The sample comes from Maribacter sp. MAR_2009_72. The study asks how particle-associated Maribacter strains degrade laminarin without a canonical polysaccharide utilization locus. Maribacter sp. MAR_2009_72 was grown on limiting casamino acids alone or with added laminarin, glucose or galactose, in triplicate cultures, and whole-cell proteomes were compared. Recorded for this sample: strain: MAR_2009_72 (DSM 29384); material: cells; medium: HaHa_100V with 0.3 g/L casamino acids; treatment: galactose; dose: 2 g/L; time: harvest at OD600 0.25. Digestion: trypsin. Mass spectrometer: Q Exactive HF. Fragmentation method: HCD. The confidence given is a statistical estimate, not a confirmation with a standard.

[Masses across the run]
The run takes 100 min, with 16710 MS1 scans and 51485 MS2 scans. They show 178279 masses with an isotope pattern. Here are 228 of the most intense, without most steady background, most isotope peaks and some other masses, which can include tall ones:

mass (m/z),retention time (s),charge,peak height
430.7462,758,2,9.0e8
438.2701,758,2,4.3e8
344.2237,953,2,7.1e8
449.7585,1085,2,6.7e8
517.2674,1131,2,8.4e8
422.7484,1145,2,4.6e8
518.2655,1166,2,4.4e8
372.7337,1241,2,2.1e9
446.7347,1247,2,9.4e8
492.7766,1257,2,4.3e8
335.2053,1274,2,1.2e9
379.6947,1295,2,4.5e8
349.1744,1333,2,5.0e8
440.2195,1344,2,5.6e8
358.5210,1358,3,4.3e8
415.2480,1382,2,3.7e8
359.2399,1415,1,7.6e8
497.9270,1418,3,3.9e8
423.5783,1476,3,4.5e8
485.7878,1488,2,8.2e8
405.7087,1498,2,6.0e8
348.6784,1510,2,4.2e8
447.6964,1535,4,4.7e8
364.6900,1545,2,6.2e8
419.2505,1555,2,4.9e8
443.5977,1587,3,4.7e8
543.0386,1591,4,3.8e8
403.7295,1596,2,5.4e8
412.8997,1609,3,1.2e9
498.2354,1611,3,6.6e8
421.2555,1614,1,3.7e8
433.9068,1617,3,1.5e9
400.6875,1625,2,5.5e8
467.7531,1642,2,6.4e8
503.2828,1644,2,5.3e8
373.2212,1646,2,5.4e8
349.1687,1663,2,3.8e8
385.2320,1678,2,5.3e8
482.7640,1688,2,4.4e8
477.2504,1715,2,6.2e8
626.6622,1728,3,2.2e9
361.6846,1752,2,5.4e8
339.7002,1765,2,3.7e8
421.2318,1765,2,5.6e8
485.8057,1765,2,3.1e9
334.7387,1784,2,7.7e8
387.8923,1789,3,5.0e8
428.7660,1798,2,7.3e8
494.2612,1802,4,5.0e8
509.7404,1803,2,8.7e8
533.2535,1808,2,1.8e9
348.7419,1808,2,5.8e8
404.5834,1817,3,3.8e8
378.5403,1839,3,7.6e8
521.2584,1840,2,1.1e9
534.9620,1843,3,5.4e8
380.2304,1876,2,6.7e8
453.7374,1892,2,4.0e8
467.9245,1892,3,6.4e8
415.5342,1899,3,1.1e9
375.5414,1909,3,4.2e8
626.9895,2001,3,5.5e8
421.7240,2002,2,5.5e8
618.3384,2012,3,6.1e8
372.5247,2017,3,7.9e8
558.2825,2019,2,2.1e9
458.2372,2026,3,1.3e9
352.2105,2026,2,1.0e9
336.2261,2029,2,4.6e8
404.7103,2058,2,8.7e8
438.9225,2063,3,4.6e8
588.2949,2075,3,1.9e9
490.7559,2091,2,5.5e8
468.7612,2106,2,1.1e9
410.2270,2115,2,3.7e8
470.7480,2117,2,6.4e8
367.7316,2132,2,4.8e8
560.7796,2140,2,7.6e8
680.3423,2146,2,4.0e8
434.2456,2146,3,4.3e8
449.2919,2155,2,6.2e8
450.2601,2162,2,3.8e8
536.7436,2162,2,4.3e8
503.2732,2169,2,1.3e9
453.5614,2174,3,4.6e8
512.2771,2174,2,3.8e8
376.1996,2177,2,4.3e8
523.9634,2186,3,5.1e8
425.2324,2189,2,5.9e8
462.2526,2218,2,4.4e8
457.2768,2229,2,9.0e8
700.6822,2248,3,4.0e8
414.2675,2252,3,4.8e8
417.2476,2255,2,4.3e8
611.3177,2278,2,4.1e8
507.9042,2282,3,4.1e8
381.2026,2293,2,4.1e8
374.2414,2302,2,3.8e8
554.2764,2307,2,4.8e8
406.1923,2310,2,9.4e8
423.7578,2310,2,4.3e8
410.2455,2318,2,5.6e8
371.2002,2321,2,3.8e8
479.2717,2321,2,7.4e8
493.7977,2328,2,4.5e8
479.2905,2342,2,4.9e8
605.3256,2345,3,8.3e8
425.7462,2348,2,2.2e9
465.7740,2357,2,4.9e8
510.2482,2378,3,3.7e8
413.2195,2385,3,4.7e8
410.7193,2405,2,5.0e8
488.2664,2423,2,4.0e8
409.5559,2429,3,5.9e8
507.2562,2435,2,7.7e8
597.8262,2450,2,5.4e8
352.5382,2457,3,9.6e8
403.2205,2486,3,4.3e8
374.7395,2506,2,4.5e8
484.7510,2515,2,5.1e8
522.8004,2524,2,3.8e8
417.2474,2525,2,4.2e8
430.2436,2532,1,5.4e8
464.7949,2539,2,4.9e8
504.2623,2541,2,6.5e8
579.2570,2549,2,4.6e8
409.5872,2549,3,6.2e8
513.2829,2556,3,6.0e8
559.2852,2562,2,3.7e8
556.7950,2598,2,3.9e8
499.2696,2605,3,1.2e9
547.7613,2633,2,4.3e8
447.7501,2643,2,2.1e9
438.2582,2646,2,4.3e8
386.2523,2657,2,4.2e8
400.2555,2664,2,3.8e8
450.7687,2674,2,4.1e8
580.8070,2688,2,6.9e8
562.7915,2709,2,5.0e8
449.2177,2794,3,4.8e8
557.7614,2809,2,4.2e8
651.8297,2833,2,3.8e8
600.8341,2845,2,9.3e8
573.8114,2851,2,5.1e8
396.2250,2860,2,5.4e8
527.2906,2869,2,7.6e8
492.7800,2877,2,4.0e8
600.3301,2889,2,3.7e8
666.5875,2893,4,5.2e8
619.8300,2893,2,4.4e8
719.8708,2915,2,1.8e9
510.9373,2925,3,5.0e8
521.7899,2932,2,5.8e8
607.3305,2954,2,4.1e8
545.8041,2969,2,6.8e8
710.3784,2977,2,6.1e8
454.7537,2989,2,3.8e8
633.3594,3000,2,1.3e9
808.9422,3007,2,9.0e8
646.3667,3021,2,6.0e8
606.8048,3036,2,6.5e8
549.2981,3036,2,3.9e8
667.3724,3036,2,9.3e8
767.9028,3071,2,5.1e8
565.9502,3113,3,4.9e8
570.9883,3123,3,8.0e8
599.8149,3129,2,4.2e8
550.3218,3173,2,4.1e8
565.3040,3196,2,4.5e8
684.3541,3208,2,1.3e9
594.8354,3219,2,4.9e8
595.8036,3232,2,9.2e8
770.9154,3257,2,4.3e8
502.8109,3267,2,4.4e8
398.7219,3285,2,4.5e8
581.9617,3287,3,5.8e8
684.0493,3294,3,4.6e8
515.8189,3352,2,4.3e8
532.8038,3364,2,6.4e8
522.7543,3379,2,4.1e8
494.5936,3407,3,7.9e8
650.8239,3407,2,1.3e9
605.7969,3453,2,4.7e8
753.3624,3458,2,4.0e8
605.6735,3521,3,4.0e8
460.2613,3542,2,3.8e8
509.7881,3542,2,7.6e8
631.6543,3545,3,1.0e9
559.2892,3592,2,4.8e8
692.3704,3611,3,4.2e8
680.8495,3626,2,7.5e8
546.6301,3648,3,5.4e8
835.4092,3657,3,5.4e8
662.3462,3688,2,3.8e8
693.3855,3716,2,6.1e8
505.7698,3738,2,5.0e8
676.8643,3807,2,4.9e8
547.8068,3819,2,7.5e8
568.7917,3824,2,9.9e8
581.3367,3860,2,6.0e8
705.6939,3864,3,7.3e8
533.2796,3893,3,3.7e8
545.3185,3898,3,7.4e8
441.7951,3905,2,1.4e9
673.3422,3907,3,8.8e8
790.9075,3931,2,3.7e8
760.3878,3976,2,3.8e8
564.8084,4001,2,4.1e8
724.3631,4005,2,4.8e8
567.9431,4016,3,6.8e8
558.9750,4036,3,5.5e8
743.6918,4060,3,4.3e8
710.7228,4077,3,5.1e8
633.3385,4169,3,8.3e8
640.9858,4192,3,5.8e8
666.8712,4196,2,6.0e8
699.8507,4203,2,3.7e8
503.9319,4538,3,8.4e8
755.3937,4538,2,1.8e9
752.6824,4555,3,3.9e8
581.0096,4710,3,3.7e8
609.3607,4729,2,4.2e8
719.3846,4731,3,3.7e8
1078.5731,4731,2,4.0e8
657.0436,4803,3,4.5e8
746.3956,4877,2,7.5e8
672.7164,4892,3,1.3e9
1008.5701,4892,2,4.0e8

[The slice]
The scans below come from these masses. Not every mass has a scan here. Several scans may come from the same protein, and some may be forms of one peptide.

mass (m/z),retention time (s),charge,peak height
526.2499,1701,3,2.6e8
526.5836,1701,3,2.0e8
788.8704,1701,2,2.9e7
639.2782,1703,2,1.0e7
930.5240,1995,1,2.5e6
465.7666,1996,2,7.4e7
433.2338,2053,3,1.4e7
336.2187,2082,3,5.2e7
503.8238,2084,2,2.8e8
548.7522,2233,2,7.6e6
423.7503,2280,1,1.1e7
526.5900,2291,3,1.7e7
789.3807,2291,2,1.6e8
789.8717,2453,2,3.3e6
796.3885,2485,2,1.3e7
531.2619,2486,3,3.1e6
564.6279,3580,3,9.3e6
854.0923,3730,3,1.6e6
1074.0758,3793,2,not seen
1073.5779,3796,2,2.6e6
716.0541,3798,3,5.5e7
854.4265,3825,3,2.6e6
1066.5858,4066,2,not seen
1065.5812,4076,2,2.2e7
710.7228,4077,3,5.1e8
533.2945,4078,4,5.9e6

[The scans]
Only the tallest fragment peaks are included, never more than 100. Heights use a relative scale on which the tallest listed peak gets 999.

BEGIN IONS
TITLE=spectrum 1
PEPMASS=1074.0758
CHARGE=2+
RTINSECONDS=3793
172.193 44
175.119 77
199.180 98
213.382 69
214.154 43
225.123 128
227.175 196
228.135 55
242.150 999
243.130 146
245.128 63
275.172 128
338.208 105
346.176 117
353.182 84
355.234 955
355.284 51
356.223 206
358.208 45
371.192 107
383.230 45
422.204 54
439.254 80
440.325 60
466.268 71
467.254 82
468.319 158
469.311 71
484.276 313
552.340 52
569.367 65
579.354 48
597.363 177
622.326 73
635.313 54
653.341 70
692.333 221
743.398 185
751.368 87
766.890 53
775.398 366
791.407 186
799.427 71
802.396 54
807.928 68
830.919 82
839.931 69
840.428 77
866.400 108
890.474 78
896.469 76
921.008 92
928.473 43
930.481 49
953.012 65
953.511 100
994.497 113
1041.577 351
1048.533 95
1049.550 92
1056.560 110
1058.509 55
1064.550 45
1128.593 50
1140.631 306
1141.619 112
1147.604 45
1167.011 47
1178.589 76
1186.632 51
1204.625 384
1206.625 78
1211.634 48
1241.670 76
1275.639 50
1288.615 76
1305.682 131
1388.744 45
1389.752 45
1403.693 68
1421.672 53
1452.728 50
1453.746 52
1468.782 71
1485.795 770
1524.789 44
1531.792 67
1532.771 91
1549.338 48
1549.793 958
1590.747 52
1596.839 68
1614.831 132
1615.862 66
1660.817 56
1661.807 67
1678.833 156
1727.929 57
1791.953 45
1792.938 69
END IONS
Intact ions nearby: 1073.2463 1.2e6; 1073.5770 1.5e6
What each peak is: 199.18 [LL-CO internal], 214.15 [a2], 225.12 [b2-NH3], 227.18 [LL internal], 242.15 [b2], 245.13 [PF internal], 275.17 [y3], 338.21 [b3-NH3], 346.18 [PFT internal], 355.23 [b3], 358.21 [y4-CH4SO], 422.20 [y4], 440.33 [a4], 468.32 [b4], 484.28 [QLLE internal], 569.37 [a5], 579.35 [b5-H2O], 597.36 [b5], 622.33 [y6], 653.34 [y12^2], 751.37 [y7], 766.89 [y14-NH3^2], 775.40 [y14^2], 802.40 [y8-CH4SO], 807.93 [y15-CH4SO^2], 830.92 [y15-H2O^2], 839.93 [y15^2], 840.43 [y15^2 iso1], 866.40 [y8], 896.47 [y16^2], 921.01 [y17-CH4SO^2], 953.01 [y17^2], 953.51 [y17^2 iso1], 994.50 [y9], 1041.58 [parent-CH4SO^2], 1140.63 [y11-CH4SO], 1186.63 [y11-H2O], 1204.63 [y11], 1241.67 [y12-CH4SO], 1305.68 [y12], 1388.74 [y13-CH4SO], 1389.75 [y13-CH4SO iso1], 1452.73 [y13], 1485.80 [y14-CH4SO], 1531.79 [y14-H2O], 1532.77 [y14-NH3], 1549.79 [y14], 1660.82 [y15-H2O], 1661.81 [y15-NH3], 1678.83 [y15], 1727.93 [y16-CH4SO], 1791.95 [y16]
Call: LQLLEPFTPIKDESLM(ox)GAK isolated at M+1, 0.99
Protein: Aconitate hydratase A (SAMN05192540_2338, A0A1H4PQ24, Maribacter dokdonensis)

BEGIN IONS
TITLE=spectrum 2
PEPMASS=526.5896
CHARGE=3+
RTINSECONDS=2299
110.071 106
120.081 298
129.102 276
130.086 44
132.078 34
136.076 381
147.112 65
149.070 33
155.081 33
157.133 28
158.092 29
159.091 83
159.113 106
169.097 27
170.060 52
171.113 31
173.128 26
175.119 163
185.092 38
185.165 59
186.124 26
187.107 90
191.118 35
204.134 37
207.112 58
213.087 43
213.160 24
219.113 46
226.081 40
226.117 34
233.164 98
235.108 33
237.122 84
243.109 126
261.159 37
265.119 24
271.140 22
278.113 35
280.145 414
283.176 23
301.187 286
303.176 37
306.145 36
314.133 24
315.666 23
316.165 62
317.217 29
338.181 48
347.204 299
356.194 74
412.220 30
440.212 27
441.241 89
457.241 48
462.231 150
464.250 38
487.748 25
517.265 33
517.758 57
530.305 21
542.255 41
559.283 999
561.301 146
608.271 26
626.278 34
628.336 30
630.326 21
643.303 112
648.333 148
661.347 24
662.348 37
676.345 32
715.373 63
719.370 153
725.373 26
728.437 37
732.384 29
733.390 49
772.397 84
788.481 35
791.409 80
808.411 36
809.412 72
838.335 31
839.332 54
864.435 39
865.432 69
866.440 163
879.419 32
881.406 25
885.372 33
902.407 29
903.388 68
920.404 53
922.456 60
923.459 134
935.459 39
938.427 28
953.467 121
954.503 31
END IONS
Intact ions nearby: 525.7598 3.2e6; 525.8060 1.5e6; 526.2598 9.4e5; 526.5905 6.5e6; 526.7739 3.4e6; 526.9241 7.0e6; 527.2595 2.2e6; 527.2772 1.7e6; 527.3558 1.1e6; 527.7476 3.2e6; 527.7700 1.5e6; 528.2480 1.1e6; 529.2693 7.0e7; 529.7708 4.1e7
What each peak is: 136.08 [Y immonium], 158.09 [y1-NH3], 175.12 [y1], 185.09 [PD-CO internal], 213.09 [PD internal], 226.08 [b2-NH3], 243.11 [b2], 271.14 [y5-H2O^2], 278.11 [YGG internal], 280.15 [y5^2], 314.13 [PDT internal], 338.18 [b3-H2O], 347.20 [y3], 356.19 [b3], 440.21 [b4-NH3], 457.24 [b4], 462.23 [y4], 542.26 [y5-NH3], 559.28 [y5], 626.28 [b6-NH3], 643.30 [b6], 715.37 [y7], 772.40 [y8], 902.41 [b9-H2O], 903.39 [b9-NH3], 920.40 [b9], 935.46 [y9]
Call: NQLTGEYGGVPDTAR, 0.99
Protein: Aconitate hydratase A (SAMN05192540_2338, A0A1H4PQ24, Maribacter dokdonensis)
Probably mixed in: VSFASPYPGK [z=2] - 147.11 [y1], 187.11 [b2], 204.13 [y2], 301.19 [y3], 464.25 [y4], 561.30 [y5], 648.33 [y6], 719.37 [y7], 866.44 [y8], 953.47 [y9]

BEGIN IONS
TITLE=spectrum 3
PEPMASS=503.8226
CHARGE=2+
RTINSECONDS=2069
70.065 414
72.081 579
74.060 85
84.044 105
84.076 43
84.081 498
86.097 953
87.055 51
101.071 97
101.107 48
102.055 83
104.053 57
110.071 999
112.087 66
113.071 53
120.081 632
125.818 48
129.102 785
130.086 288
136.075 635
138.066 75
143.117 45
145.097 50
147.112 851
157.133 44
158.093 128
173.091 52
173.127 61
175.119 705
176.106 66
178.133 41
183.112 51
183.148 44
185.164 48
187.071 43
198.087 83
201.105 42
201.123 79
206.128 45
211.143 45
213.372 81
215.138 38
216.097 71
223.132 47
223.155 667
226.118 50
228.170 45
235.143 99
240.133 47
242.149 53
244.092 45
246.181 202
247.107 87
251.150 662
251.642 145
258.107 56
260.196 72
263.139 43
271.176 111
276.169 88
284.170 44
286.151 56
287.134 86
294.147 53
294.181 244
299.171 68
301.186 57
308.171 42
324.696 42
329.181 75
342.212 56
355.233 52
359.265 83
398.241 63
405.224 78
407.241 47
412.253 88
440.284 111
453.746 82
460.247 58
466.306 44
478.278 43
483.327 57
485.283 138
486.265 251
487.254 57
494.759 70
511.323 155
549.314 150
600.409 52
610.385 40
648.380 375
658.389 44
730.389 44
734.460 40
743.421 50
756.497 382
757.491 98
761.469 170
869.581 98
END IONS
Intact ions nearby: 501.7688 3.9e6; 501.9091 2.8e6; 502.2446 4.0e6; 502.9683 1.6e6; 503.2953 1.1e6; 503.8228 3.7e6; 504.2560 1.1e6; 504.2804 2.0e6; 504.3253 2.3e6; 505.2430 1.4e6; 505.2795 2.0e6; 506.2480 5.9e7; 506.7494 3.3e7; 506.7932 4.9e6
What each peak is: 72.08 [V immonium], 84.08 [K-NH3 immonium], 86.10 [L/I immonium], 101.11 [K immonium], 110.07 [H immonium], 129.10 [y1-H2O], 130.09 [y1-NH3], 147.11 [y1], 223.16 [a2], 228.17 [y2-H2O], 242.15 [VAA internal], 246.18 [y2], 251.15 [b2], 299.17 [GVAA internal], 308.17 [b3], 324.70 [b7^2], 355.23 [AAVI internal], 359.27 [y3], 407.24 [b4], 478.28 [b5], 549.31 [b6], 600.41 [y6], 648.38 [b7], 756.50 [y8], 761.47 [b8], 869.58 [y9]
Call: HLGVAAVIVK, 0.50; HLGVAAVLVK, 0.50
The sequence fits with Ile and with Leu.
Protein: Aconitate hydratase A (SAMN05192540_2338, A0A1H4PQ24, Maribacter dokdonensis)

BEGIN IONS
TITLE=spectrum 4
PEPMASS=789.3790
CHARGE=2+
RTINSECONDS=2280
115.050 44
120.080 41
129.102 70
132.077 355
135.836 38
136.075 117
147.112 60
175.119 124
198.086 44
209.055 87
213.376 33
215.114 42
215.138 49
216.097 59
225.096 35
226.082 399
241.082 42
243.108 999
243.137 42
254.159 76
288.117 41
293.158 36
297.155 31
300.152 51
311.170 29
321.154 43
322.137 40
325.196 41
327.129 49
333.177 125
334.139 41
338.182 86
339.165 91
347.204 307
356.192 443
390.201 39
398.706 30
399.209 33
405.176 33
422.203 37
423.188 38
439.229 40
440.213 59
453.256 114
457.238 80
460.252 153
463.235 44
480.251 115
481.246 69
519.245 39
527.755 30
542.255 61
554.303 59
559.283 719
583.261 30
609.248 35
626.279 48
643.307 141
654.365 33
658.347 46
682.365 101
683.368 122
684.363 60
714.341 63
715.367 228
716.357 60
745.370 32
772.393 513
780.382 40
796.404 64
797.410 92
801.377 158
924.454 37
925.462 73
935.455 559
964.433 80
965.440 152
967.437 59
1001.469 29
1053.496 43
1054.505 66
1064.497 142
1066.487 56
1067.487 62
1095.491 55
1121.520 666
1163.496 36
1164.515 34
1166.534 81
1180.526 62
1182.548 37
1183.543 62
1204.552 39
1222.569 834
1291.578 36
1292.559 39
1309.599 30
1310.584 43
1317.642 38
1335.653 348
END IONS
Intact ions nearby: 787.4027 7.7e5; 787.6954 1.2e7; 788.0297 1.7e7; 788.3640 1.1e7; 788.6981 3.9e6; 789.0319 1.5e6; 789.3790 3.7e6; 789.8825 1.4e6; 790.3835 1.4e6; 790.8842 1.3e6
The same neutral mass as scan 2, at another charge and at about the same time. Shared peaks include scan 2's b4, b6, y1, y3, y5, y7, y8 and y9.
What each peak is: 115.05 [GG internal], 136.08 [Y immonium], 175.12 [y1], 215.11 [a2], 215.14 [LT internal], 225.10 [b2-H2O], 226.08 [b2-NH3], 243.11 [b2], 288.12 [TGE internal], 311.17 [GGVP internal], 338.18 [b3-H2O], 339.17 [b3-NH3], 347.20 [y3], 356.19 [b3], 439.23 [b4-H2O], 440.21 [b4-NH3], 457.24 [b4], 542.26 [y5-NH3], 559.28 [y5], 626.28 [b6-NH3], 643.31 [b6], 658.35 [y6], 715.37 [y7], 772.39 [y8], 780.38 [parent-H2O^2], 935.46 [y9], 1001.47 [b10-H2O], 1064.50 [y10], 1121.52 [y11], 1204.55 [y12-H2O], 1222.57 [y12], 1317.64 [y13-H2O], 1335.65 [y13]
Call: NQLTGEYGGVPDTAR, 0.99
Protein: Aconitate hydratase A (SAMN05192540_2338, A0A1H4PQ24, Maribacter dokdonensis)

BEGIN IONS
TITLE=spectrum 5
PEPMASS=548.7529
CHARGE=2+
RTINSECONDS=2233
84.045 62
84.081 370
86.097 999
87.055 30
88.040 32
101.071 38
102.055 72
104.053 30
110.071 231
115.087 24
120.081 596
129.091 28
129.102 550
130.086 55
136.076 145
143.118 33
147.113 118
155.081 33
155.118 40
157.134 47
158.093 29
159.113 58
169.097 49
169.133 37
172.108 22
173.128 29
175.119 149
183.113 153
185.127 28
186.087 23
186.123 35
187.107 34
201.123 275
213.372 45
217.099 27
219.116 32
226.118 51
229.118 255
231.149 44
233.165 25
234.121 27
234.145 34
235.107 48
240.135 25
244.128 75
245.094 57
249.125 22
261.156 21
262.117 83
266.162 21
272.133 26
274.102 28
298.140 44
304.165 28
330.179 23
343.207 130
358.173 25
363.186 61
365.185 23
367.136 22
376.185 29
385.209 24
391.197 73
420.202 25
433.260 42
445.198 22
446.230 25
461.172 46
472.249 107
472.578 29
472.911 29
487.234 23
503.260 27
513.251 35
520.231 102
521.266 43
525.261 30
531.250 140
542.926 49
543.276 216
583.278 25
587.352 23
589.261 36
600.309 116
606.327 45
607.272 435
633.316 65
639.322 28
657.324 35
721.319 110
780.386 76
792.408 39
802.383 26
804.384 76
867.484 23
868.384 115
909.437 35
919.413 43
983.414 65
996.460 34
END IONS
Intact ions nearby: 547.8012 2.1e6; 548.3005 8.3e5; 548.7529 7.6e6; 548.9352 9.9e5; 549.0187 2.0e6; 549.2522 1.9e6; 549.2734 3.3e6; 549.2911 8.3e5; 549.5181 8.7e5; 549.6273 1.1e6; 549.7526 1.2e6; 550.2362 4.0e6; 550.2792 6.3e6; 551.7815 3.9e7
What each peak is: 84.08 [K-NH3 immonium], 86.10 [L/I immonium], 87.06 [N immonium], 88.04 [D immonium], 104.05 [M immonium], 120.08 [F immonium], 129.10 [y1-H2O], 130.09 [y1-NH3], 147.11 [y1], 201.12 [a2], 229.12 [b2], 244.13 [y2-H2O], 358.17 [b3-H2O], 363.19 [y3], 376.19 [b3], 461.17 [PM(ox)TD internal], 543.28 [y5-CH4SO], 589.26 [y5-H2O], 607.27 [y5], 721.32 [y6], 804.38 [y7-CH4SO], 868.38 [y7], 919.41 [y8-CH4SO], 983.41 [y8]
Call: LDFNPM(ox)TDK, 0.99
Protein: Aconitate hydratase A (SAMN05192540_2338, A0A1H4PQ24, Maribacter dokdonensis)

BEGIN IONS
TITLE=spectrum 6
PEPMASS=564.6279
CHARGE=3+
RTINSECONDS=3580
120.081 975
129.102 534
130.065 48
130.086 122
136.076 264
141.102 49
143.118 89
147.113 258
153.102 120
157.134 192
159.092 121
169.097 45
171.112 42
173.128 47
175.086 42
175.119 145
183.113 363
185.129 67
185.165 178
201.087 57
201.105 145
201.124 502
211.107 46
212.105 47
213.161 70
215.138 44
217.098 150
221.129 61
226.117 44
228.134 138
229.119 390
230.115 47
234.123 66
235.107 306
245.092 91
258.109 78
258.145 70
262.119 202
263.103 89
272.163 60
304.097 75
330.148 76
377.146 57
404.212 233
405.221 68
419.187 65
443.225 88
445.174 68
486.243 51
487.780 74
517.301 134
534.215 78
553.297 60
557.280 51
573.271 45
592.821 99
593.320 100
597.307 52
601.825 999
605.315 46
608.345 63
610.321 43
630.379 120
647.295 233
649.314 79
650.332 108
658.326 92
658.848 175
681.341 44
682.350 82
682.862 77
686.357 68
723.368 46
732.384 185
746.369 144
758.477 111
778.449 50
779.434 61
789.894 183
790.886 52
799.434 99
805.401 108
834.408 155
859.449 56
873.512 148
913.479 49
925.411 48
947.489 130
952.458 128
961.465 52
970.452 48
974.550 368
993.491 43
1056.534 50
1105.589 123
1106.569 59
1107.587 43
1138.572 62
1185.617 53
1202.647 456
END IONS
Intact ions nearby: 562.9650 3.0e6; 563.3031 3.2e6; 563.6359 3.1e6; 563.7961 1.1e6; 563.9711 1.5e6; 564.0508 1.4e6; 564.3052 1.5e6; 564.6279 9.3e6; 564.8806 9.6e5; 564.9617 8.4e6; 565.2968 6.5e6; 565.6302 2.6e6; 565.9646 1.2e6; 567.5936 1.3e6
Relative to scan 5, this peptide measures about 595.37 Da heavier. Recurring here: scan 5's b2 and y1. Moved by the same mass: scan 5's y5 to 1202.65 (y10 here).
What each peak is: 120.08 [F immonium], 129.10 [y1-H2O], 130.09 [y1-NH3], 147.11 [y1], 201.12 [a2], 211.11 [b2-H2O], 228.13 [IN internal], 229.12 [b2], 230.12 [NE(me)-CO internal], 234.12 [FN-CO internal], 235.11 [DF-CO internal], 258.11 [NE(me) internal], 262.12 [FN internal], 263.10 [DF internal], 272.16 [y2-H2O], 330.15 [PMT internal], 377.15 [DFN internal], 404.21 [y3], 445.17 [PMTD internal], 487.78 [y8^2], 517.30 [y4], 553.30 [y9^2], 573.27 [PMTDK internal], 592.82 [y10-H2O^2], 593.32 [y10-NH3^2], 601.83 [y10^2], 630.38 [y5], 650.33 [y11-NH3^2], 658.85 [y11^2], 686.36 [PMTDKL internal], 723.37 [y12-H2O^2], 732.38 [y12^2], 758.48 [y6], 789.89 [y13^2], 873.51 [y7], 974.55 [y8], 1105.59 [y9], 1185.62 [y10-NH3], 1202.65 [y10]
Call: LDFNPMTDKLINE(me)K, 0.85
Protein: Aconitate hydratase A (SAMN05192540_2338, A0A1H4PQ24, Maribacter dokdonensis)

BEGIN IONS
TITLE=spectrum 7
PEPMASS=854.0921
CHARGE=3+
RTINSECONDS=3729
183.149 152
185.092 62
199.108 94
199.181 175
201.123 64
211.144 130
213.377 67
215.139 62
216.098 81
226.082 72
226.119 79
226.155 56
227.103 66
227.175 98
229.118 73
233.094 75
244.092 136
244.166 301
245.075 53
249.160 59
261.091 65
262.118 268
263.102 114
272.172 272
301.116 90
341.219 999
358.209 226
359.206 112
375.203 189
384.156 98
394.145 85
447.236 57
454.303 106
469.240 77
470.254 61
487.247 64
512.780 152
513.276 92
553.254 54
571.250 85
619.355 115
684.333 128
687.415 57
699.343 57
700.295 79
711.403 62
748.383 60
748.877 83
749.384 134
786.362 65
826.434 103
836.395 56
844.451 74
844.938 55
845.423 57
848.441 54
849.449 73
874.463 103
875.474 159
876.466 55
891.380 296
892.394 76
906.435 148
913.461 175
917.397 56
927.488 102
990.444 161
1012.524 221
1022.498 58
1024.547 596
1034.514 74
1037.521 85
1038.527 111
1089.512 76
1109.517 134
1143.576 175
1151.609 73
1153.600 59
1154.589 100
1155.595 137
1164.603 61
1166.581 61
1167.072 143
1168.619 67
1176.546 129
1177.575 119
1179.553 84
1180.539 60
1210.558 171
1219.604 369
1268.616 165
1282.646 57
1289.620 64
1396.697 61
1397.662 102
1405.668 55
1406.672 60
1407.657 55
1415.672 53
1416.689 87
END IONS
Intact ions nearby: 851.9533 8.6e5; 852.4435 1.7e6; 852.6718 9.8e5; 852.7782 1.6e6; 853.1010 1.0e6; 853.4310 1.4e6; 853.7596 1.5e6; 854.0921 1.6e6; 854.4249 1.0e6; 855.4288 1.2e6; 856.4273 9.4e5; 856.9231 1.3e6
What each peak is: 199.18 [a2], 226.16 [y2-H2O], 227.18 [b2], 244.17 [y2], 341.22 [b3], 394.15 [MFD internal], 454.30 [y4], 470.25 [b4], 512.78 [y9^2], 571.25 [PTGWE internal], 684.33 [PTGWEL internal], 699.34 [y12-H2O^2], 826.43 [y7], 913.46 [b8], 927.49 [y8], 1012.52 [b9], 1024.55 [y9], 1109.52 [b19^2], 1143.58 [b10], 1153.60 [y10], 1268.62 [y11], 1397.66 [y12-H2O], 1405.67 [b12], 1406.67 [b12 iso1], 1415.67 [y12]
Call: LINEKGEEVMFDEPTGWELPPK isolated at M+2, 0.99
Protein: Aconitate hydratase A (SAMN05192540_2338, A0A1H4PQ24, Maribacter dokdonensis)

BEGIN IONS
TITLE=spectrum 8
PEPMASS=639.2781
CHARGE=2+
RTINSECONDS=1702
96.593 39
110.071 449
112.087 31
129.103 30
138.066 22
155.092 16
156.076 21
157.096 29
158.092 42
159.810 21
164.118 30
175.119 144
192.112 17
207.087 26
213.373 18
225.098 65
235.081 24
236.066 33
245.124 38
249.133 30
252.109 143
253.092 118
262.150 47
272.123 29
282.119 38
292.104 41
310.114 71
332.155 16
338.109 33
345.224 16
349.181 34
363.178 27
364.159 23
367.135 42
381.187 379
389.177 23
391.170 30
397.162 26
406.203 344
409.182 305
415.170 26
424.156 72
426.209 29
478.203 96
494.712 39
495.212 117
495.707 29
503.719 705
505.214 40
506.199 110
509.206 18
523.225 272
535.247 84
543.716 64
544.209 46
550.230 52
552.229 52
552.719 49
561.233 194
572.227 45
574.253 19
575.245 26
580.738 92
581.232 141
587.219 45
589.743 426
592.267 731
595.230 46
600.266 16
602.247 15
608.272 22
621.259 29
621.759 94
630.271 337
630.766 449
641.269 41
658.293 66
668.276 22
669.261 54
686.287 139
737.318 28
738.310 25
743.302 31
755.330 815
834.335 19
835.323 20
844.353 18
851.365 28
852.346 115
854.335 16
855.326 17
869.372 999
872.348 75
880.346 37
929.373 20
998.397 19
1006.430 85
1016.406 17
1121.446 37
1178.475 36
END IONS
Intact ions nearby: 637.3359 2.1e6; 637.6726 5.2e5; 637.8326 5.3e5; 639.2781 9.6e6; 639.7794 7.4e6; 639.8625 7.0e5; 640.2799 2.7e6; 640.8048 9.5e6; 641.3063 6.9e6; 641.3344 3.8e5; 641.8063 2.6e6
What each peak is: 110.07 [H immonium], 112.09 [R-NH3 immonium], 129.10 [a2], 157.10 [b2], 158.09 [y1-NH3], 175.12 [y1], 225.10 [DH-CO internal], 245.12 [y2-NH3], 252.11 [HN internal], 253.09 [DH internal], 262.15 [y2], 272.12 [b3], 310.11 [GDH internal], 332.16 [y3-NH3], 349.18 [y3], 367.14 [DHN internal], 381.19 [a4], 389.18 [y4-NH3], 391.17 [b4-H2O], 406.20 [y4], 409.18 [b4], 415.17 [HNY internal], 424.16 [GDHN internal], 494.71 [y9-H2O^2], 503.72 [y9^2], 505.21 [b5-H2O], 506.20 [b5-NH3], 523.23 [b5], 535.25 [y5], 552.72 [y10-NH3^2], 561.23 [y10^2], 574.25 [y6-H2O], 575.25 [y6-NH3], 580.74 [y11-H2O^2], 581.23 [y11-NH3^2], 589.74 [y11^2], 592.27 [y6], 630.27 [parent-H2O^2], 630.77 [parent-NH3^2], 658.29 [a6], 668.28 [b6-H2O], 669.26 [b6-NH3], 686.29 [b6], 737.32 [y7-H2O], 738.31 [y7-NH3], 743.30 [b7], 755.33 [y7], 844.35 [a8], 851.37 [y8-H2O], 852.35 [y8-NH3], 854.34 [b8-H2O], 855.33 [b8-NH3], 869.37 [y8], 872.35 [b8], 929.37 [b9], 998.40 [b10-H2O], 1006.43 [y9], 1016.41 [b10], 1178.48 [y11]
Call: VGDHNYGEGSSR, 0.99
Protein: Aconitate hydratase A (SAMN05192540_2338, A0A1H4PQ24, Maribacter dokdonensis)

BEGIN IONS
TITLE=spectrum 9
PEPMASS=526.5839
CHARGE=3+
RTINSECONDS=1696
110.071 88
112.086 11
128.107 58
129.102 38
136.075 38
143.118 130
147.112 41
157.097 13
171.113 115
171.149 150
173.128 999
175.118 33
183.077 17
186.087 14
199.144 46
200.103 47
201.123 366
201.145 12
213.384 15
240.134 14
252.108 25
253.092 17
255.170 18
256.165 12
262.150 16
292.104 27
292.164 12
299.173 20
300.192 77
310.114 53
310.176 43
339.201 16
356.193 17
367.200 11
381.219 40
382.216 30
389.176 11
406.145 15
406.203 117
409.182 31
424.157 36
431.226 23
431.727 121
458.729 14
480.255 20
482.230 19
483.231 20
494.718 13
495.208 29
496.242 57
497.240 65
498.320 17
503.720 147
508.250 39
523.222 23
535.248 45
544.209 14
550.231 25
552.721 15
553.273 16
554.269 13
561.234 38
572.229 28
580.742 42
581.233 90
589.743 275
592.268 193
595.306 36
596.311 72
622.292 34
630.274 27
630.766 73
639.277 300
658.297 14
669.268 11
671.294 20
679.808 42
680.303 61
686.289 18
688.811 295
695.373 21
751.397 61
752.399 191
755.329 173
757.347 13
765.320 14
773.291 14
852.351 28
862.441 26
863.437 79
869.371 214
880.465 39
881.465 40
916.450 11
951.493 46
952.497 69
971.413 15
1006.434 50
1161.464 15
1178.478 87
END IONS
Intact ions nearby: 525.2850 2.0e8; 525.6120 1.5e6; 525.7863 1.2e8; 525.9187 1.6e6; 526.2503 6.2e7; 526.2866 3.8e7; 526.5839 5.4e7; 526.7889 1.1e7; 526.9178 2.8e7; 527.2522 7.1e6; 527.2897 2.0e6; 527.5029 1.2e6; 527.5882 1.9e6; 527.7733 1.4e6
What each peak is: 110.07 [H immonium], 112.09 [R-NH3 immonium], 129.10 [VG-CO internal], 136.08 [Y immonium], 157.10 [VG internal], 171.15 [VV-CO internal], 173.13 [a2], 175.12 [y1], 199.14 [VV internal], 201.12 [b2], 252.11 [HN internal], 253.09 [DH internal], 256.17 [VVG internal], 262.15 [y2], 300.19 [b3], 310.11 [GDH internal], 389.18 [y4-NH3], 406.20 [y4], 409.18 [VGDH internal], 424.16 [GDHN internal], 494.72 [y9-H2O^2], 495.21 [y9-NH3^2], 497.24 [y14^3], 503.72 [y9^2], 535.25 [y5], 552.72 [y10-NH3^2], 561.23 [y10^2], 580.74 [y11-H2O^2], 581.23 [y11-NH3^2], 589.74 [y11^2], 592.27 [y6], 630.27 [y12-H2O^2], 630.77 [y12-NH3^2], 639.28 [y12^2], 658.30 [b13^2], 679.81 [y13-H2O^2], 680.30 [y13-NH3^2], 688.81 [y13^2], 755.33 [y7], 852.35 [y8-NH3], 869.37 [y8], 1006.43 [y9], 1178.48 [y11]
Call: SIVVGDHNYGEGSSR isolated at M+1, 0.99
Protein: Aconitate hydratase A (SAMN05192540_2338, A0A1H4PQ24, Maribacter dokdonensis)

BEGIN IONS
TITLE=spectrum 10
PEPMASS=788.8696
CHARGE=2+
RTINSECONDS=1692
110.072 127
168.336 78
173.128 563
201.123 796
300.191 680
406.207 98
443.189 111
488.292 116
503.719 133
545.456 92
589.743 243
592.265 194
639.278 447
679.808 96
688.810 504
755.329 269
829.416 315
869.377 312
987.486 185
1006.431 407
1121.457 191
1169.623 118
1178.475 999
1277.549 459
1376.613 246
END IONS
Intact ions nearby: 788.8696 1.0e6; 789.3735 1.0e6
Relative to scan 8, this peptide measures about 299.18 Da heavier. The two peak together, so the shorter may have broken off the longer in the ion source. Recurring here: scan 8's y4, y6, y7, y8, y9, y9^2, y11 and y11^2.
What each peak is: 110.07 [H immonium], 173.13 [a2], 201.12 [b2], 300.19 [b3], 406.21 [y4], 503.72 [y9^2], 589.74 [y11^2], 592.27 [y6], 639.28 [y12^2], 679.81 [y13-H2O^2], 688.81 [y13^2], 755.33 [y7], 869.38 [y8], 1006.43 [y9], 1121.46 [y10], 1178.48 [y11], 1277.55 [y12], 1376.61 [y13]
Call: SIVVGDHNYGEGSSR, 0.99
Protein: Aconitate hydratase A (SAMN05192540_2338, A0A1H4PQ24, Maribacter dokdonensis)

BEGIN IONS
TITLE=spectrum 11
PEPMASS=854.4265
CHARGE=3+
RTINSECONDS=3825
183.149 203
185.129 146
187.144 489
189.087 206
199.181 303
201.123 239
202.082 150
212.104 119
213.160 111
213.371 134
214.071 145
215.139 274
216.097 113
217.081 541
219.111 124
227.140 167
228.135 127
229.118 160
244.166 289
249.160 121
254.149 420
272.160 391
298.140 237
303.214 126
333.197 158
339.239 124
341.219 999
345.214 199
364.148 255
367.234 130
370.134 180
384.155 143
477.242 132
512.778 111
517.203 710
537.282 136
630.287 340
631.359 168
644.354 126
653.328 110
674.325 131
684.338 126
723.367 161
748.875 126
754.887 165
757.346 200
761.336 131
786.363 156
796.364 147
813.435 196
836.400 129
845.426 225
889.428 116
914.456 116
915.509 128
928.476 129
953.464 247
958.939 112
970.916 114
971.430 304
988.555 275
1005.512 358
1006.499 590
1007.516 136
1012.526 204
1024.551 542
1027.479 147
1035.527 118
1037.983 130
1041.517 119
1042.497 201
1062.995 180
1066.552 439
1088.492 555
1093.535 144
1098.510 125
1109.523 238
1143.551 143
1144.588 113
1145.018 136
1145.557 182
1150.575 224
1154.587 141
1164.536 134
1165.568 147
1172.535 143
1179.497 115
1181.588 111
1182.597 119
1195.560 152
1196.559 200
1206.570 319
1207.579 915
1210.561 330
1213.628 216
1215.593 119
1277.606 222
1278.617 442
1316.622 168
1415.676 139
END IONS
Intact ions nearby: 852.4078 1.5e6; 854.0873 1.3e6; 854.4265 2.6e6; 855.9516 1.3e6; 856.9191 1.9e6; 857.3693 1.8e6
What each peak is: no ion series assigned
Call: unknown

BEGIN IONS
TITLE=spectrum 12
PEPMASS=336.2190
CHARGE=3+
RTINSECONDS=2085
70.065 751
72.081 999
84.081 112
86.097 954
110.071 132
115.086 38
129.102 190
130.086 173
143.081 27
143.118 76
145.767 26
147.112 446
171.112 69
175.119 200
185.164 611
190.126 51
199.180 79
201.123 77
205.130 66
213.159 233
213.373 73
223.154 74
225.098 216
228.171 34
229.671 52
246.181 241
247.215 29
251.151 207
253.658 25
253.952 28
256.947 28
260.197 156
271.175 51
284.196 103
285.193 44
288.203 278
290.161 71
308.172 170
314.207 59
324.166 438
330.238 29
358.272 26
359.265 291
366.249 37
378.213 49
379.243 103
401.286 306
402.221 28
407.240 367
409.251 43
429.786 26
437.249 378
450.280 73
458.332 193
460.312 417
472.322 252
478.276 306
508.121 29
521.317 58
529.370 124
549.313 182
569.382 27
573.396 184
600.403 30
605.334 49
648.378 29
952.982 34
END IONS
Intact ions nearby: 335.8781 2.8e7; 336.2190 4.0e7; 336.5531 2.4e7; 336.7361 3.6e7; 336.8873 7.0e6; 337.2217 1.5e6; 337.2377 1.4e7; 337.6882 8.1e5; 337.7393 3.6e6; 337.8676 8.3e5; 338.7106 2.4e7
What each peak is: 72.08 [V immonium], 84.08 [K-NH3 immonium], 86.10 [L/I immonium], 110.07 [H immonium], 115.09 [AA-CO internal], 129.10 [y1-H2O], 130.09 [y1-NH3], 143.08 [AA internal], 143.12 [LG-CO internal], 147.11 [y1], 171.11 [LG internal], 185.16 [VI-CO internal], 213.16 [VI internal], 223.15 [a2], 228.17 [y2-H2O], 229.67 [y4^2], 246.18 [y2], 251.15 [b2], 284.20 [AVI internal], 290.16 [b3-H2O], 308.17 [b3], 359.27 [y3], 379.24 [a4], 407.24 [b4], 450.28 [a5], 458.33 [y4], 478.28 [b5], 521.32 [a6], 529.37 [y5], 549.31 [b6], 600.40 [y6], 648.38 [b7]
Call: HLGVAAVIVK, 0.50; HLGVAAVLVK, 0.50
The sequence fits with Ile and with Leu.
Protein: Aconitate hydratase A (SAMN05192540_2338, A0A1H4PQ24, Maribacter dokdonensis)
Probably mixed in: SHVLPALIR [z=3] - 175.12 [y1], 225.10 [b2], 288.20 [y2], 324.17 [b3], 401.29 [y3], 437.25 [b4], 472.32 [y4]

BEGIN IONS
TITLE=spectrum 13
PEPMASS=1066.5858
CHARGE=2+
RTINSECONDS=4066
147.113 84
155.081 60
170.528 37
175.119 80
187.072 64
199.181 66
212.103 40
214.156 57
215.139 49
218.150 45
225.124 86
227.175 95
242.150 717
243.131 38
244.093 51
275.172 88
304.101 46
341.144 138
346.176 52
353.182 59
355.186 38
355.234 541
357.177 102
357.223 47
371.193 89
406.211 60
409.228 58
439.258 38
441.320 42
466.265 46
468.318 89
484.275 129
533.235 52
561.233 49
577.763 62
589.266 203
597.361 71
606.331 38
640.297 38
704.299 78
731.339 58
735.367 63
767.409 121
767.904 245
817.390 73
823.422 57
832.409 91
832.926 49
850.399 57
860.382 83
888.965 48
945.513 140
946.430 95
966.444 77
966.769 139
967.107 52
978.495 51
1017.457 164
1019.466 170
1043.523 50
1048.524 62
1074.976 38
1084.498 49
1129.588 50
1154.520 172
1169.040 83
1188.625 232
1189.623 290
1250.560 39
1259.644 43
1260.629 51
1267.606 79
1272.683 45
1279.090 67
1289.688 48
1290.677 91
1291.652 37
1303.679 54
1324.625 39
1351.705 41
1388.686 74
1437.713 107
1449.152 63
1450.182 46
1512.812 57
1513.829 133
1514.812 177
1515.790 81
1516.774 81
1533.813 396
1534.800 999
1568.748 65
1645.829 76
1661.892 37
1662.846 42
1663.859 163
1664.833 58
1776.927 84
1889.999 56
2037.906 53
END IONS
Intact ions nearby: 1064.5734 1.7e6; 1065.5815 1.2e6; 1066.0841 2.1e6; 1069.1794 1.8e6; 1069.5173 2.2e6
What each peak is: 147.11 [y1], 214.16 [a2], 218.15 [y2], 225.12 [b2-NH3], 242.15 [b2], 275.17 [y3], 346.18 [PFT internal], 355.23 [b3], 406.21 [y4], 468.32 [b4], 484.28 [QLLE internal], 597.36 [b5], 606.33 [y6], 735.37 [y7], 767.41 [y14^2], 767.90 [y14^2 iso1], 823.42 [y15-NH3^2], 850.40 [y8], 978.50 [y9], 1188.63 [y11], 1189.62 [y11 iso1], 1289.69 [y12], 1515.79 [y14-H2O], 1516.77 [y14-NH3], 1533.81 [y14], 1645.83 [y15-NH3], 1662.85 [y15], 1663.86 [y15 iso1]
Call: LQLLEPFTPIKDESLMGAK isolated at M+2, 0.99
Protein: Aconitate hydratase A (SAMN05192540_2338, A0A1H4PQ24, Maribacter dokdonensis)

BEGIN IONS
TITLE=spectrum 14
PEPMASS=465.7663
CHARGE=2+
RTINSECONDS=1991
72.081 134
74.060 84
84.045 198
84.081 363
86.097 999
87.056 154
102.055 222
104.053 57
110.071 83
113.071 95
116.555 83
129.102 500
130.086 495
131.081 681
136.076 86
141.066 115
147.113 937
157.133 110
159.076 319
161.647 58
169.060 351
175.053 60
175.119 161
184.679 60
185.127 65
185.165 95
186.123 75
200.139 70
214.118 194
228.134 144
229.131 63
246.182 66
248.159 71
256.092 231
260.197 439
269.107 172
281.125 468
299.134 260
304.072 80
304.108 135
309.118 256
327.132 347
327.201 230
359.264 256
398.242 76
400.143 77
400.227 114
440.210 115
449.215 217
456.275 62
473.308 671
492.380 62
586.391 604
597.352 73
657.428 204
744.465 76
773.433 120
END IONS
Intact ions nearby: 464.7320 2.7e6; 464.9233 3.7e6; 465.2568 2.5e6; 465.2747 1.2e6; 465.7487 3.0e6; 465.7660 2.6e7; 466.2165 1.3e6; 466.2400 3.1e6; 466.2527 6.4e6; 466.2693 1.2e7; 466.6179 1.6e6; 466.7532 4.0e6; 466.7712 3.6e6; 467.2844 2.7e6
What each peak is: 72.08 [V immonium], 84.05 [E-H2O immonium], 84.08 [K-NH3 immonium], 86.10 [L/I immonium], 87.06 [N immonium], 102.06 [a1], 129.10 [y1-H2O], 130.09 [y1-NH3], 147.11 [y1], 157.13 [AL-CO internal], 159.08 [a2], 169.06 [b2-H2O], 185.13 [AL internal], 186.12 [NV-CO internal], 200.14 [LN-CO internal], 214.12 [NV internal], 228.13 [LN internal], 256.09 [b3-H2O], 260.20 [y2], 327.13 [b4-H2O], 327.20 [LNV internal], 359.26 [y3], 398.24 [ALNV internal], 440.21 [b5-H2O], 473.31 [y4], 586.39 [y5], 657.43 [y6], 744.47 [y7]
Call: EGSALNVIK, 0.99
Protein: Aconitate hydratase A (SAMN05192540_2338, A0A1H4PQ24, Maribacter dokdonensis)

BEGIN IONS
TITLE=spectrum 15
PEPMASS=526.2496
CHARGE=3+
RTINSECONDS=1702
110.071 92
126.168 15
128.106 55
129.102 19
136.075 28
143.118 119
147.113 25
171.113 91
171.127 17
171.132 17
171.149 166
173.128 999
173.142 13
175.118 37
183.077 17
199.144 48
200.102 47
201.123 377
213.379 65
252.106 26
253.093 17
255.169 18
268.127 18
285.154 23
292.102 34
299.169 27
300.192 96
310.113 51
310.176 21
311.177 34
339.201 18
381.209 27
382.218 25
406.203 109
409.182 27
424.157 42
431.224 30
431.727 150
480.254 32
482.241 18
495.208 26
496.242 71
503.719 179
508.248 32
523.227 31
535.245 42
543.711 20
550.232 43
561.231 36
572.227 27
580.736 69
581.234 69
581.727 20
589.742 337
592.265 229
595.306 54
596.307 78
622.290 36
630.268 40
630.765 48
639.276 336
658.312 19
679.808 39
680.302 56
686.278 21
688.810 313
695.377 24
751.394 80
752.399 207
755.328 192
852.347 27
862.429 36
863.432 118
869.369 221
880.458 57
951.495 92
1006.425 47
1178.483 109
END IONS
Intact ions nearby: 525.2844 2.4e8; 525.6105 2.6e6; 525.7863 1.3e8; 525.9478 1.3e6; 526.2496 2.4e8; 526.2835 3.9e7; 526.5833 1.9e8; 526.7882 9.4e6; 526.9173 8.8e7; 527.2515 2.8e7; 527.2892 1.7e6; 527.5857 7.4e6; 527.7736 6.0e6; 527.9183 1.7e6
The same neutral mass as scan 10, at another charge and at about the same time. Shared peaks include that scan's y7, y8, y9, y9^2, y11, y11^2, y12^2 and y13^2.
What each peak is: 110.07 [H immonium], 136.08 [Y immonium], 171.15 [VV-CO internal], 173.13 [a2], 175.12 [y1], 199.14 [VV internal], 201.12 [b2], 252.11 [HN internal], 253.09 [DH internal], 268.13 [y5^2], 300.19 [b3], 310.11 [GDH internal], 406.20 [y4], 409.18 [VGDH internal], 424.16 [GDHN internal], 495.21 [y9-NH3^2], 503.72 [y9^2], 535.25 [y5], 561.23 [y10^2], 580.74 [y11-H2O^2], 581.23 [y11-NH3^2], 589.74 [y11^2], 592.27 [y6], 630.27 [y12-H2O^2], 630.77 [y12-NH3^2], 639.28 [y12^2], 679.81 [y13-H2O^2], 680.30 [y13-NH3^2], 688.81 [y13^2], 755.33 [y7], 852.35 [y8-NH3], 869.37 [y8], 1006.43 [y9], 1178.48 [y11]
Call: SIVVGDHNYGEGSSR, 0.99
Protein: Aconitate hydratase A (SAMN05192540_2338, A0A1H4PQ24, Maribacter dokdonensis)

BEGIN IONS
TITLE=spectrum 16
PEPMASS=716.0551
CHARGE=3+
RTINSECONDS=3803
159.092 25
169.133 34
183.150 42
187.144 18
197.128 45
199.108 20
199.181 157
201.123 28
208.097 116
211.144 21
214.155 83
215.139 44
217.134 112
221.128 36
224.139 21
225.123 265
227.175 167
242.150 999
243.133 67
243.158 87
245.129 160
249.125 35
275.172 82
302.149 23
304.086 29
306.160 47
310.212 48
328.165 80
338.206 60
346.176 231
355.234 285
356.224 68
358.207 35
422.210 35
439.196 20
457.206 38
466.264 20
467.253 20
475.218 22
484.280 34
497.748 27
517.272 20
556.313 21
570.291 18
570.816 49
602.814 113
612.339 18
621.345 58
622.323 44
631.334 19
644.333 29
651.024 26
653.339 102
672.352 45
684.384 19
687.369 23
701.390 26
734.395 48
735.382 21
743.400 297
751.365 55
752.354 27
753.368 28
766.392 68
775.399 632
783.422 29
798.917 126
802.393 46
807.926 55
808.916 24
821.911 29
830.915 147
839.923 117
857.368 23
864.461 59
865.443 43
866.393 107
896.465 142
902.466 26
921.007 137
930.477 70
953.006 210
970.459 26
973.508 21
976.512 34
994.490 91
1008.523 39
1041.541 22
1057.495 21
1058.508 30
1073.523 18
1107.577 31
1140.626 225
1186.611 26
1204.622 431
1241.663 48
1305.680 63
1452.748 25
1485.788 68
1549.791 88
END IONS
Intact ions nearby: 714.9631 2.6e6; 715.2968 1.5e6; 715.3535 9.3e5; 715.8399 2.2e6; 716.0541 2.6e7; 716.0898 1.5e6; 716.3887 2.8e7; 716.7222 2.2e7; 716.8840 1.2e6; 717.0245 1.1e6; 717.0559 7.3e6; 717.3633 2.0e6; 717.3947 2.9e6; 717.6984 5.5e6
What each peak is: 183.15 [PI-CO internal], 199.11 [TP internal], 199.18 [LL-CO internal], 201.12 [y2-NH3], 211.14 [PI internal], 214.16 [a2], 215.14 [LE-CO internal], 217.13 [PF-CO internal], 221.13 [FT-CO internal], 224.14 [b2-H2O], 225.12 [b2-NH3], 227.18 [LL internal], 242.15 [b2], 243.13 [LE internal], 245.13 [PF internal], 249.13 [FT internal], 275.17 [y3], 328.17 [PFT-H2O internal], 338.21 [b3-NH3], 346.18 [PFT internal], 355.23 [b3], 358.21 [y4-CH4SO], 422.21 [y4], 475.22 [EPFT internal], 484.28 [QLLE internal], 497.75 [y9^2], 556.31 [PFTPI internal], 570.82 [y11-CH4SO^2], 602.81 [y11^2], 621.35 [y12-CH4SO^2], 622.32 [y6], 644.33 [y12-H2O^2], 653.34 [y12^2], 687.37 [y7-CH4SO], 743.40 [y14-CH4SO^2], 751.37 [y7], 766.39 [y14-H2O^2], 775.40 [y14^2], 802.39 [y8-CH4SO], 807.93 [y15-CH4SO^2], 830.92 [y15-H2O^2], 839.92 [y15^2], 864.46 [y16-CH4SO^2], 866.39 [y8], 896.47 [y16^2], 921.01 [y17-CH4SO^2], 953.01 [y17^2], 994.49 [y9], 1008.52 [y18-NH3^2], 1107.58 [y10], 1140.63 [y11-CH4SO], 1186.61 [y11-H2O], 1204.62 [y11], 1305.68 [y12], 1452.75 [y13], 1485.79 [y14-CH4SO], 1549.79 [y14]
Call: LQLLEPFTPIKDESLM(ox)GAK, 0.99
Protein: Aconitate hydratase A (SAMN05192540_2338, A0A1H4PQ24, Maribacter dokdonensis)

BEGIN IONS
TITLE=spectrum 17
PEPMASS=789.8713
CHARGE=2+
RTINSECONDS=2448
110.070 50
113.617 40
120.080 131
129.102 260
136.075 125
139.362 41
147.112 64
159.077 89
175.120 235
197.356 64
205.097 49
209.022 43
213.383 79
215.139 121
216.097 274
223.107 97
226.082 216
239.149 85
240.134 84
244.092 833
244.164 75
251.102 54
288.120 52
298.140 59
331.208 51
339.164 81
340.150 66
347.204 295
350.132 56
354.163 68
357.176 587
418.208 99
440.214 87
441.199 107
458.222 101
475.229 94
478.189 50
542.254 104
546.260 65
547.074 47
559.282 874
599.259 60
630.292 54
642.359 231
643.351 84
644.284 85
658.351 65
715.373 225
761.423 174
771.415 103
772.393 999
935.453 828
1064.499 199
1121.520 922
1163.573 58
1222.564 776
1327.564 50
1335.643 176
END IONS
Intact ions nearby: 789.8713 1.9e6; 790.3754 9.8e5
Compared with scan 2, this peptide measures about 0.98 Da heavier. Shared peaks include that scan's y1, y3, y5, y7, y8 and y9. Shifted by that mass: that scan's b2 to 244.09, b3 to 357.18, b4 to 458.22, b6 to 644.28.
What each peak is: 136.08 [Y immonium], 159.08 [TG internal], 175.12 [y1], 215.14 [LT internal], 216.10 [a2], 226.08 [b2-H2O], 244.09 [b2], 288.12 [TGE internal], 339.16 [b3-H2O], 340.15 [b3-NH3], 347.20 [y3], 350.13 [GEY internal], 357.18 [b3], 440.21 [b4-H2O], 441.20 [b4-NH3], 458.22 [b4], 542.25 [y5-NH3], 559.28 [y5], 644.28 [b6], 658.35 [y6], 715.37 [y7], 772.39 [y8], 935.45 [y9], 1064.50 [y10], 1121.52 [y11], 1222.56 [y12], 1335.64 [y13]
Call: NQ(deam)LTGEYGGVPDTAR, 0.60; N(deam)QLTGEYGGVPDTAR, 0.35
Too few site-determining ions to place the modification firmly.
Protein: Aconitate hydratase A (SAMN05192540_2338, A0A1H4PQ24, Maribacter dokdonensis)

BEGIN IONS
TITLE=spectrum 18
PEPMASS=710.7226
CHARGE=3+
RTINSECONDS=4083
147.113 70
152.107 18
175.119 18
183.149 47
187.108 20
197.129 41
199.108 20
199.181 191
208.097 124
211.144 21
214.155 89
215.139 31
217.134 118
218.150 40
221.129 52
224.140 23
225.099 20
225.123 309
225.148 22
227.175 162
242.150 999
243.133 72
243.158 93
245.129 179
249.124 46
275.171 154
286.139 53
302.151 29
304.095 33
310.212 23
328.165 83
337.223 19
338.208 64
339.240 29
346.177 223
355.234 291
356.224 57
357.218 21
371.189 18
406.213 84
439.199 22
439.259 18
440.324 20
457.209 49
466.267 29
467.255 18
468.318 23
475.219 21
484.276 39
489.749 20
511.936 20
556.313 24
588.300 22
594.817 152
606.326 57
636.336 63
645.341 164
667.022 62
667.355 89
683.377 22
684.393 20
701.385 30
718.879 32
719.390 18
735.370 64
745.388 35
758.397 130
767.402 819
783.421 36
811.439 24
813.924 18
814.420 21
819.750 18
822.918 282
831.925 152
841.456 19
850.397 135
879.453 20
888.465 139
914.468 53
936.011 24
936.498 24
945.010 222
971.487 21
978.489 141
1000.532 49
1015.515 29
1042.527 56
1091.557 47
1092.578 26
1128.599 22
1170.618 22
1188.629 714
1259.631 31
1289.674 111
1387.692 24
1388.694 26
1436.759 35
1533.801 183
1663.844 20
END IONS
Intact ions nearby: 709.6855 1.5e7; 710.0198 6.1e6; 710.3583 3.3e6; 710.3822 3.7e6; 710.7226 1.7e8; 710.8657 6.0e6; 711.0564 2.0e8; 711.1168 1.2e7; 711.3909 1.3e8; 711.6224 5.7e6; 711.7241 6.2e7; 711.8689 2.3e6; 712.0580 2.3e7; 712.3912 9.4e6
Compared with scan 16, this peptide measures about 16.00 Da lighter. Recurring here: scan 16's b2, b3 and y3. Moved by the same mass: scan 16's y4 to 406.21, y6 to 606.33, y7 to 735.37, y8 to 850.40, y9 to 978.49.
What each peak is: 147.11 [y1], 183.15 [PI-CO internal], 199.11 [TP internal], 199.18 [LL-CO internal], 211.14 [PI internal], 214.16 [a2], 215.14 [LE-CO internal], 217.13 [PF-CO internal], 218.15 [y2], 221.13 [FT-CO internal], 224.14 [b2-H2O], 225.12 [b2-NH3], 227.18 [LL internal], 242.15 [b2], 243.13 [LE internal], 245.13 [PF internal], 249.12 [FT internal], 275.17 [y3], 302.15 [LMG internal], 328.17 [PFT-H2O internal], 337.22 [b3-H2O], 338.21 [b3-NH3], 339.24 [PIK internal], 346.18 [PFT internal], 355.23 [b3], 406.21 [y4], 440.32 [a4], 468.32 [b4], 475.22 [EPFT internal], 484.28 [QLLE internal], 489.75 [y9^2], 556.31 [PFTPI internal], 594.82 [y11^2], 606.33 [y6], 636.34 [y12-H2O^2], 645.34 [y12^2], 718.88 [y13^2], 735.37 [y7], 758.40 [y14-H2O^2], 767.40 [y14^2], 822.92 [y15-H2O^2], 831.93 [y15^2], 850.40 [y8], 879.45 [y16-H2O^2], 888.47 [y16^2], 936.01 [y17-H2O^2], 936.50 [y17-NH3^2], 945.01 [y17^2], 978.49 [y9], 1000.53 [y18-NH3^2], 1170.62 [y11-H2O], 1188.63 [y11], 1289.67 [y12], 1436.76 [y13], 1533.80 [y14]
Call: LQLLEPFTPIKDESLMGAK, 0.99
Protein: Aconitate hydratase A (SAMN05192540_2338, A0A1H4PQ24, Maribacter dokdonensis)

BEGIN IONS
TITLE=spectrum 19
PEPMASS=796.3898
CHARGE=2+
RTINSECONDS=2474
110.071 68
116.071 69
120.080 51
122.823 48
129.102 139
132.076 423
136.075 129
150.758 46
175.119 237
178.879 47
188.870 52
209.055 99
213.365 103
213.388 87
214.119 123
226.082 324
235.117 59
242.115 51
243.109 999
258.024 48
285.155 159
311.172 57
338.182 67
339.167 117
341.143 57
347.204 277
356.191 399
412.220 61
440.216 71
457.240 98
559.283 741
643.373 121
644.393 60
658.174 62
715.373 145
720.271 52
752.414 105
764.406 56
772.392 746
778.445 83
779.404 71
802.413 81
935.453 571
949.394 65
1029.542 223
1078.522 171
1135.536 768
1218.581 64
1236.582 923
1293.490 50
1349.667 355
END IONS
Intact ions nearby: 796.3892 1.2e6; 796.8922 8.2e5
Against scan 2, the neutral mass is about 14.02 Da heavier. Recurring here: that scan's b3, b4, y1, y3, y5, y7, y8 and y9.
What each peak is: 136.08 [Y immonium], 175.12 [y1], 214.12 [GGV internal], 226.08 [b2-NH3], 243.11 [b2], 311.17 [GGVP internal], 338.18 [b3-H2O], 339.17 [b3-NH3], 347.20 [y3], 356.19 [b3], 440.22 [b4-NH3], 457.24 [b4], 559.28 [y5], 715.37 [y7], 772.39 [y8], 935.45 [y9], 1078.52 [y10], 1135.54 [y11], 1218.58 [y12-H2O], 1236.58 [y12], 1349.67 [y13]
Call: NQLTGE(me)YGGVPDTAR, 0.90
Protein: Aconitate hydratase A (SAMN05192540_2338, A0A1H4PQ24, Maribacter dokdonensis)

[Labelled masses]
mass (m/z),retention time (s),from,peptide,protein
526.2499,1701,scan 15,SIVVGDHNYGEGSSR,Aconitate hydratase A (A0A1H4PQ24)
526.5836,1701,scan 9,SIVVGDHNYGEGSSR isolated at M+1,Aconitate hydratase A (A0A1H4PQ24)
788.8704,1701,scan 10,SIVVGDHNYGEGSSR,Aconitate hydratase A (A0A1H4PQ24)
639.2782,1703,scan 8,VGDHNYGEGSSR,Aconitate hydratase A (A0A1H4PQ24)
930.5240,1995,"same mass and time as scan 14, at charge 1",EGSALNVIK,Aconitate hydratase A (A0A1H4PQ24)
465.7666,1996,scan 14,EGSALNVIK,Aconitate hydratase A (A0A1H4PQ24)
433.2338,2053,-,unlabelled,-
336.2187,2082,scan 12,HLGVAAVIVK (I or L uncertain),Aconitate hydratase A (A0A1H4PQ24)
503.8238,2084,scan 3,HLGVAAVIVK (I or L uncertain),Aconitate hydratase A (A0A1H4PQ24)
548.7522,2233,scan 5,LDFNPM(ox)TDK,Aconitate hydratase A (A0A1H4PQ24)
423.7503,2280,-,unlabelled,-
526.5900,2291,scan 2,NQLTGEYGGVPDTAR,Aconitate hydratase A (A0A1H4PQ24)
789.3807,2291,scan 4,NQLTGEYGGVPDTAR,Aconitate hydratase A (A0A1H4PQ24)
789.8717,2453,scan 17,NQ(deam)LTGEYGGVPDTAR (site uncertain),Aconitate hydratase A (A0A1H4PQ24)
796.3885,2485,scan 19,NQLTGE(me)YGGVPDTAR,Aconitate hydratase A (A0A1H4PQ24)
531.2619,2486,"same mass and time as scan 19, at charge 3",NQLTGE(me)YGGVPDTAR,Aconitate hydratase A (A0A1H4PQ24)
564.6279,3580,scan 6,LDFNPMTDKLINE(me)K,Aconitate hydratase A (A0A1H4PQ24)
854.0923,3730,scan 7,LINEKGEEVMFDEPTGWELPPK isolated at M+2,Aconitate hydratase A (A0A1H4PQ24)
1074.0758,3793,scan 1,LQLLEPFTPIKDESLM(ox)GAK isolated at M+1,Aconitate hydratase A (A0A1H4PQ24)
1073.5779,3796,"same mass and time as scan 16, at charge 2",LQLLEPFTPIKDESLM(ox)GAK,Aconitate hydratase A (A0A1H4PQ24)
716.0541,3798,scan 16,LQLLEPFTPIKDESLM(ox)GAK,Aconitate hydratase A (A0A1H4PQ24)
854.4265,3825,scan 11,unlabelled,-
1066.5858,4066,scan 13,LQLLEPFTPIKDESLMGAK isolated at M+2,Aconitate hydratase A (A0A1H4PQ24)
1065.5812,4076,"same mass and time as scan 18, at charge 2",LQLLEPFTPIKDESLMGAK,Aconitate hydratase A (A0A1H4PQ24)
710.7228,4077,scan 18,LQLLEPFTPIKDESLMGAK,Aconitate hydratase A (A0A1H4PQ24)
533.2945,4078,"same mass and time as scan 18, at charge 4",LQLLEPFTPIKDESLMGAK,Aconitate hydratase A (A0A1H4PQ24)

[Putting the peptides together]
- Scans 1, 2, 3, 4, 5, 6, 7, 8, 9, 10, 12, 13, 14, 15, 16, 17, 18 and 19: 9 peptides of Aconitate hydratase A (SAMN05192540_2338, A0A1H4PQ24, Maribacter dokdonensis). These scans cover residues 481-511, 541-559, 610-624, 633-647, 656-665 and 744-752 of its 757 residues.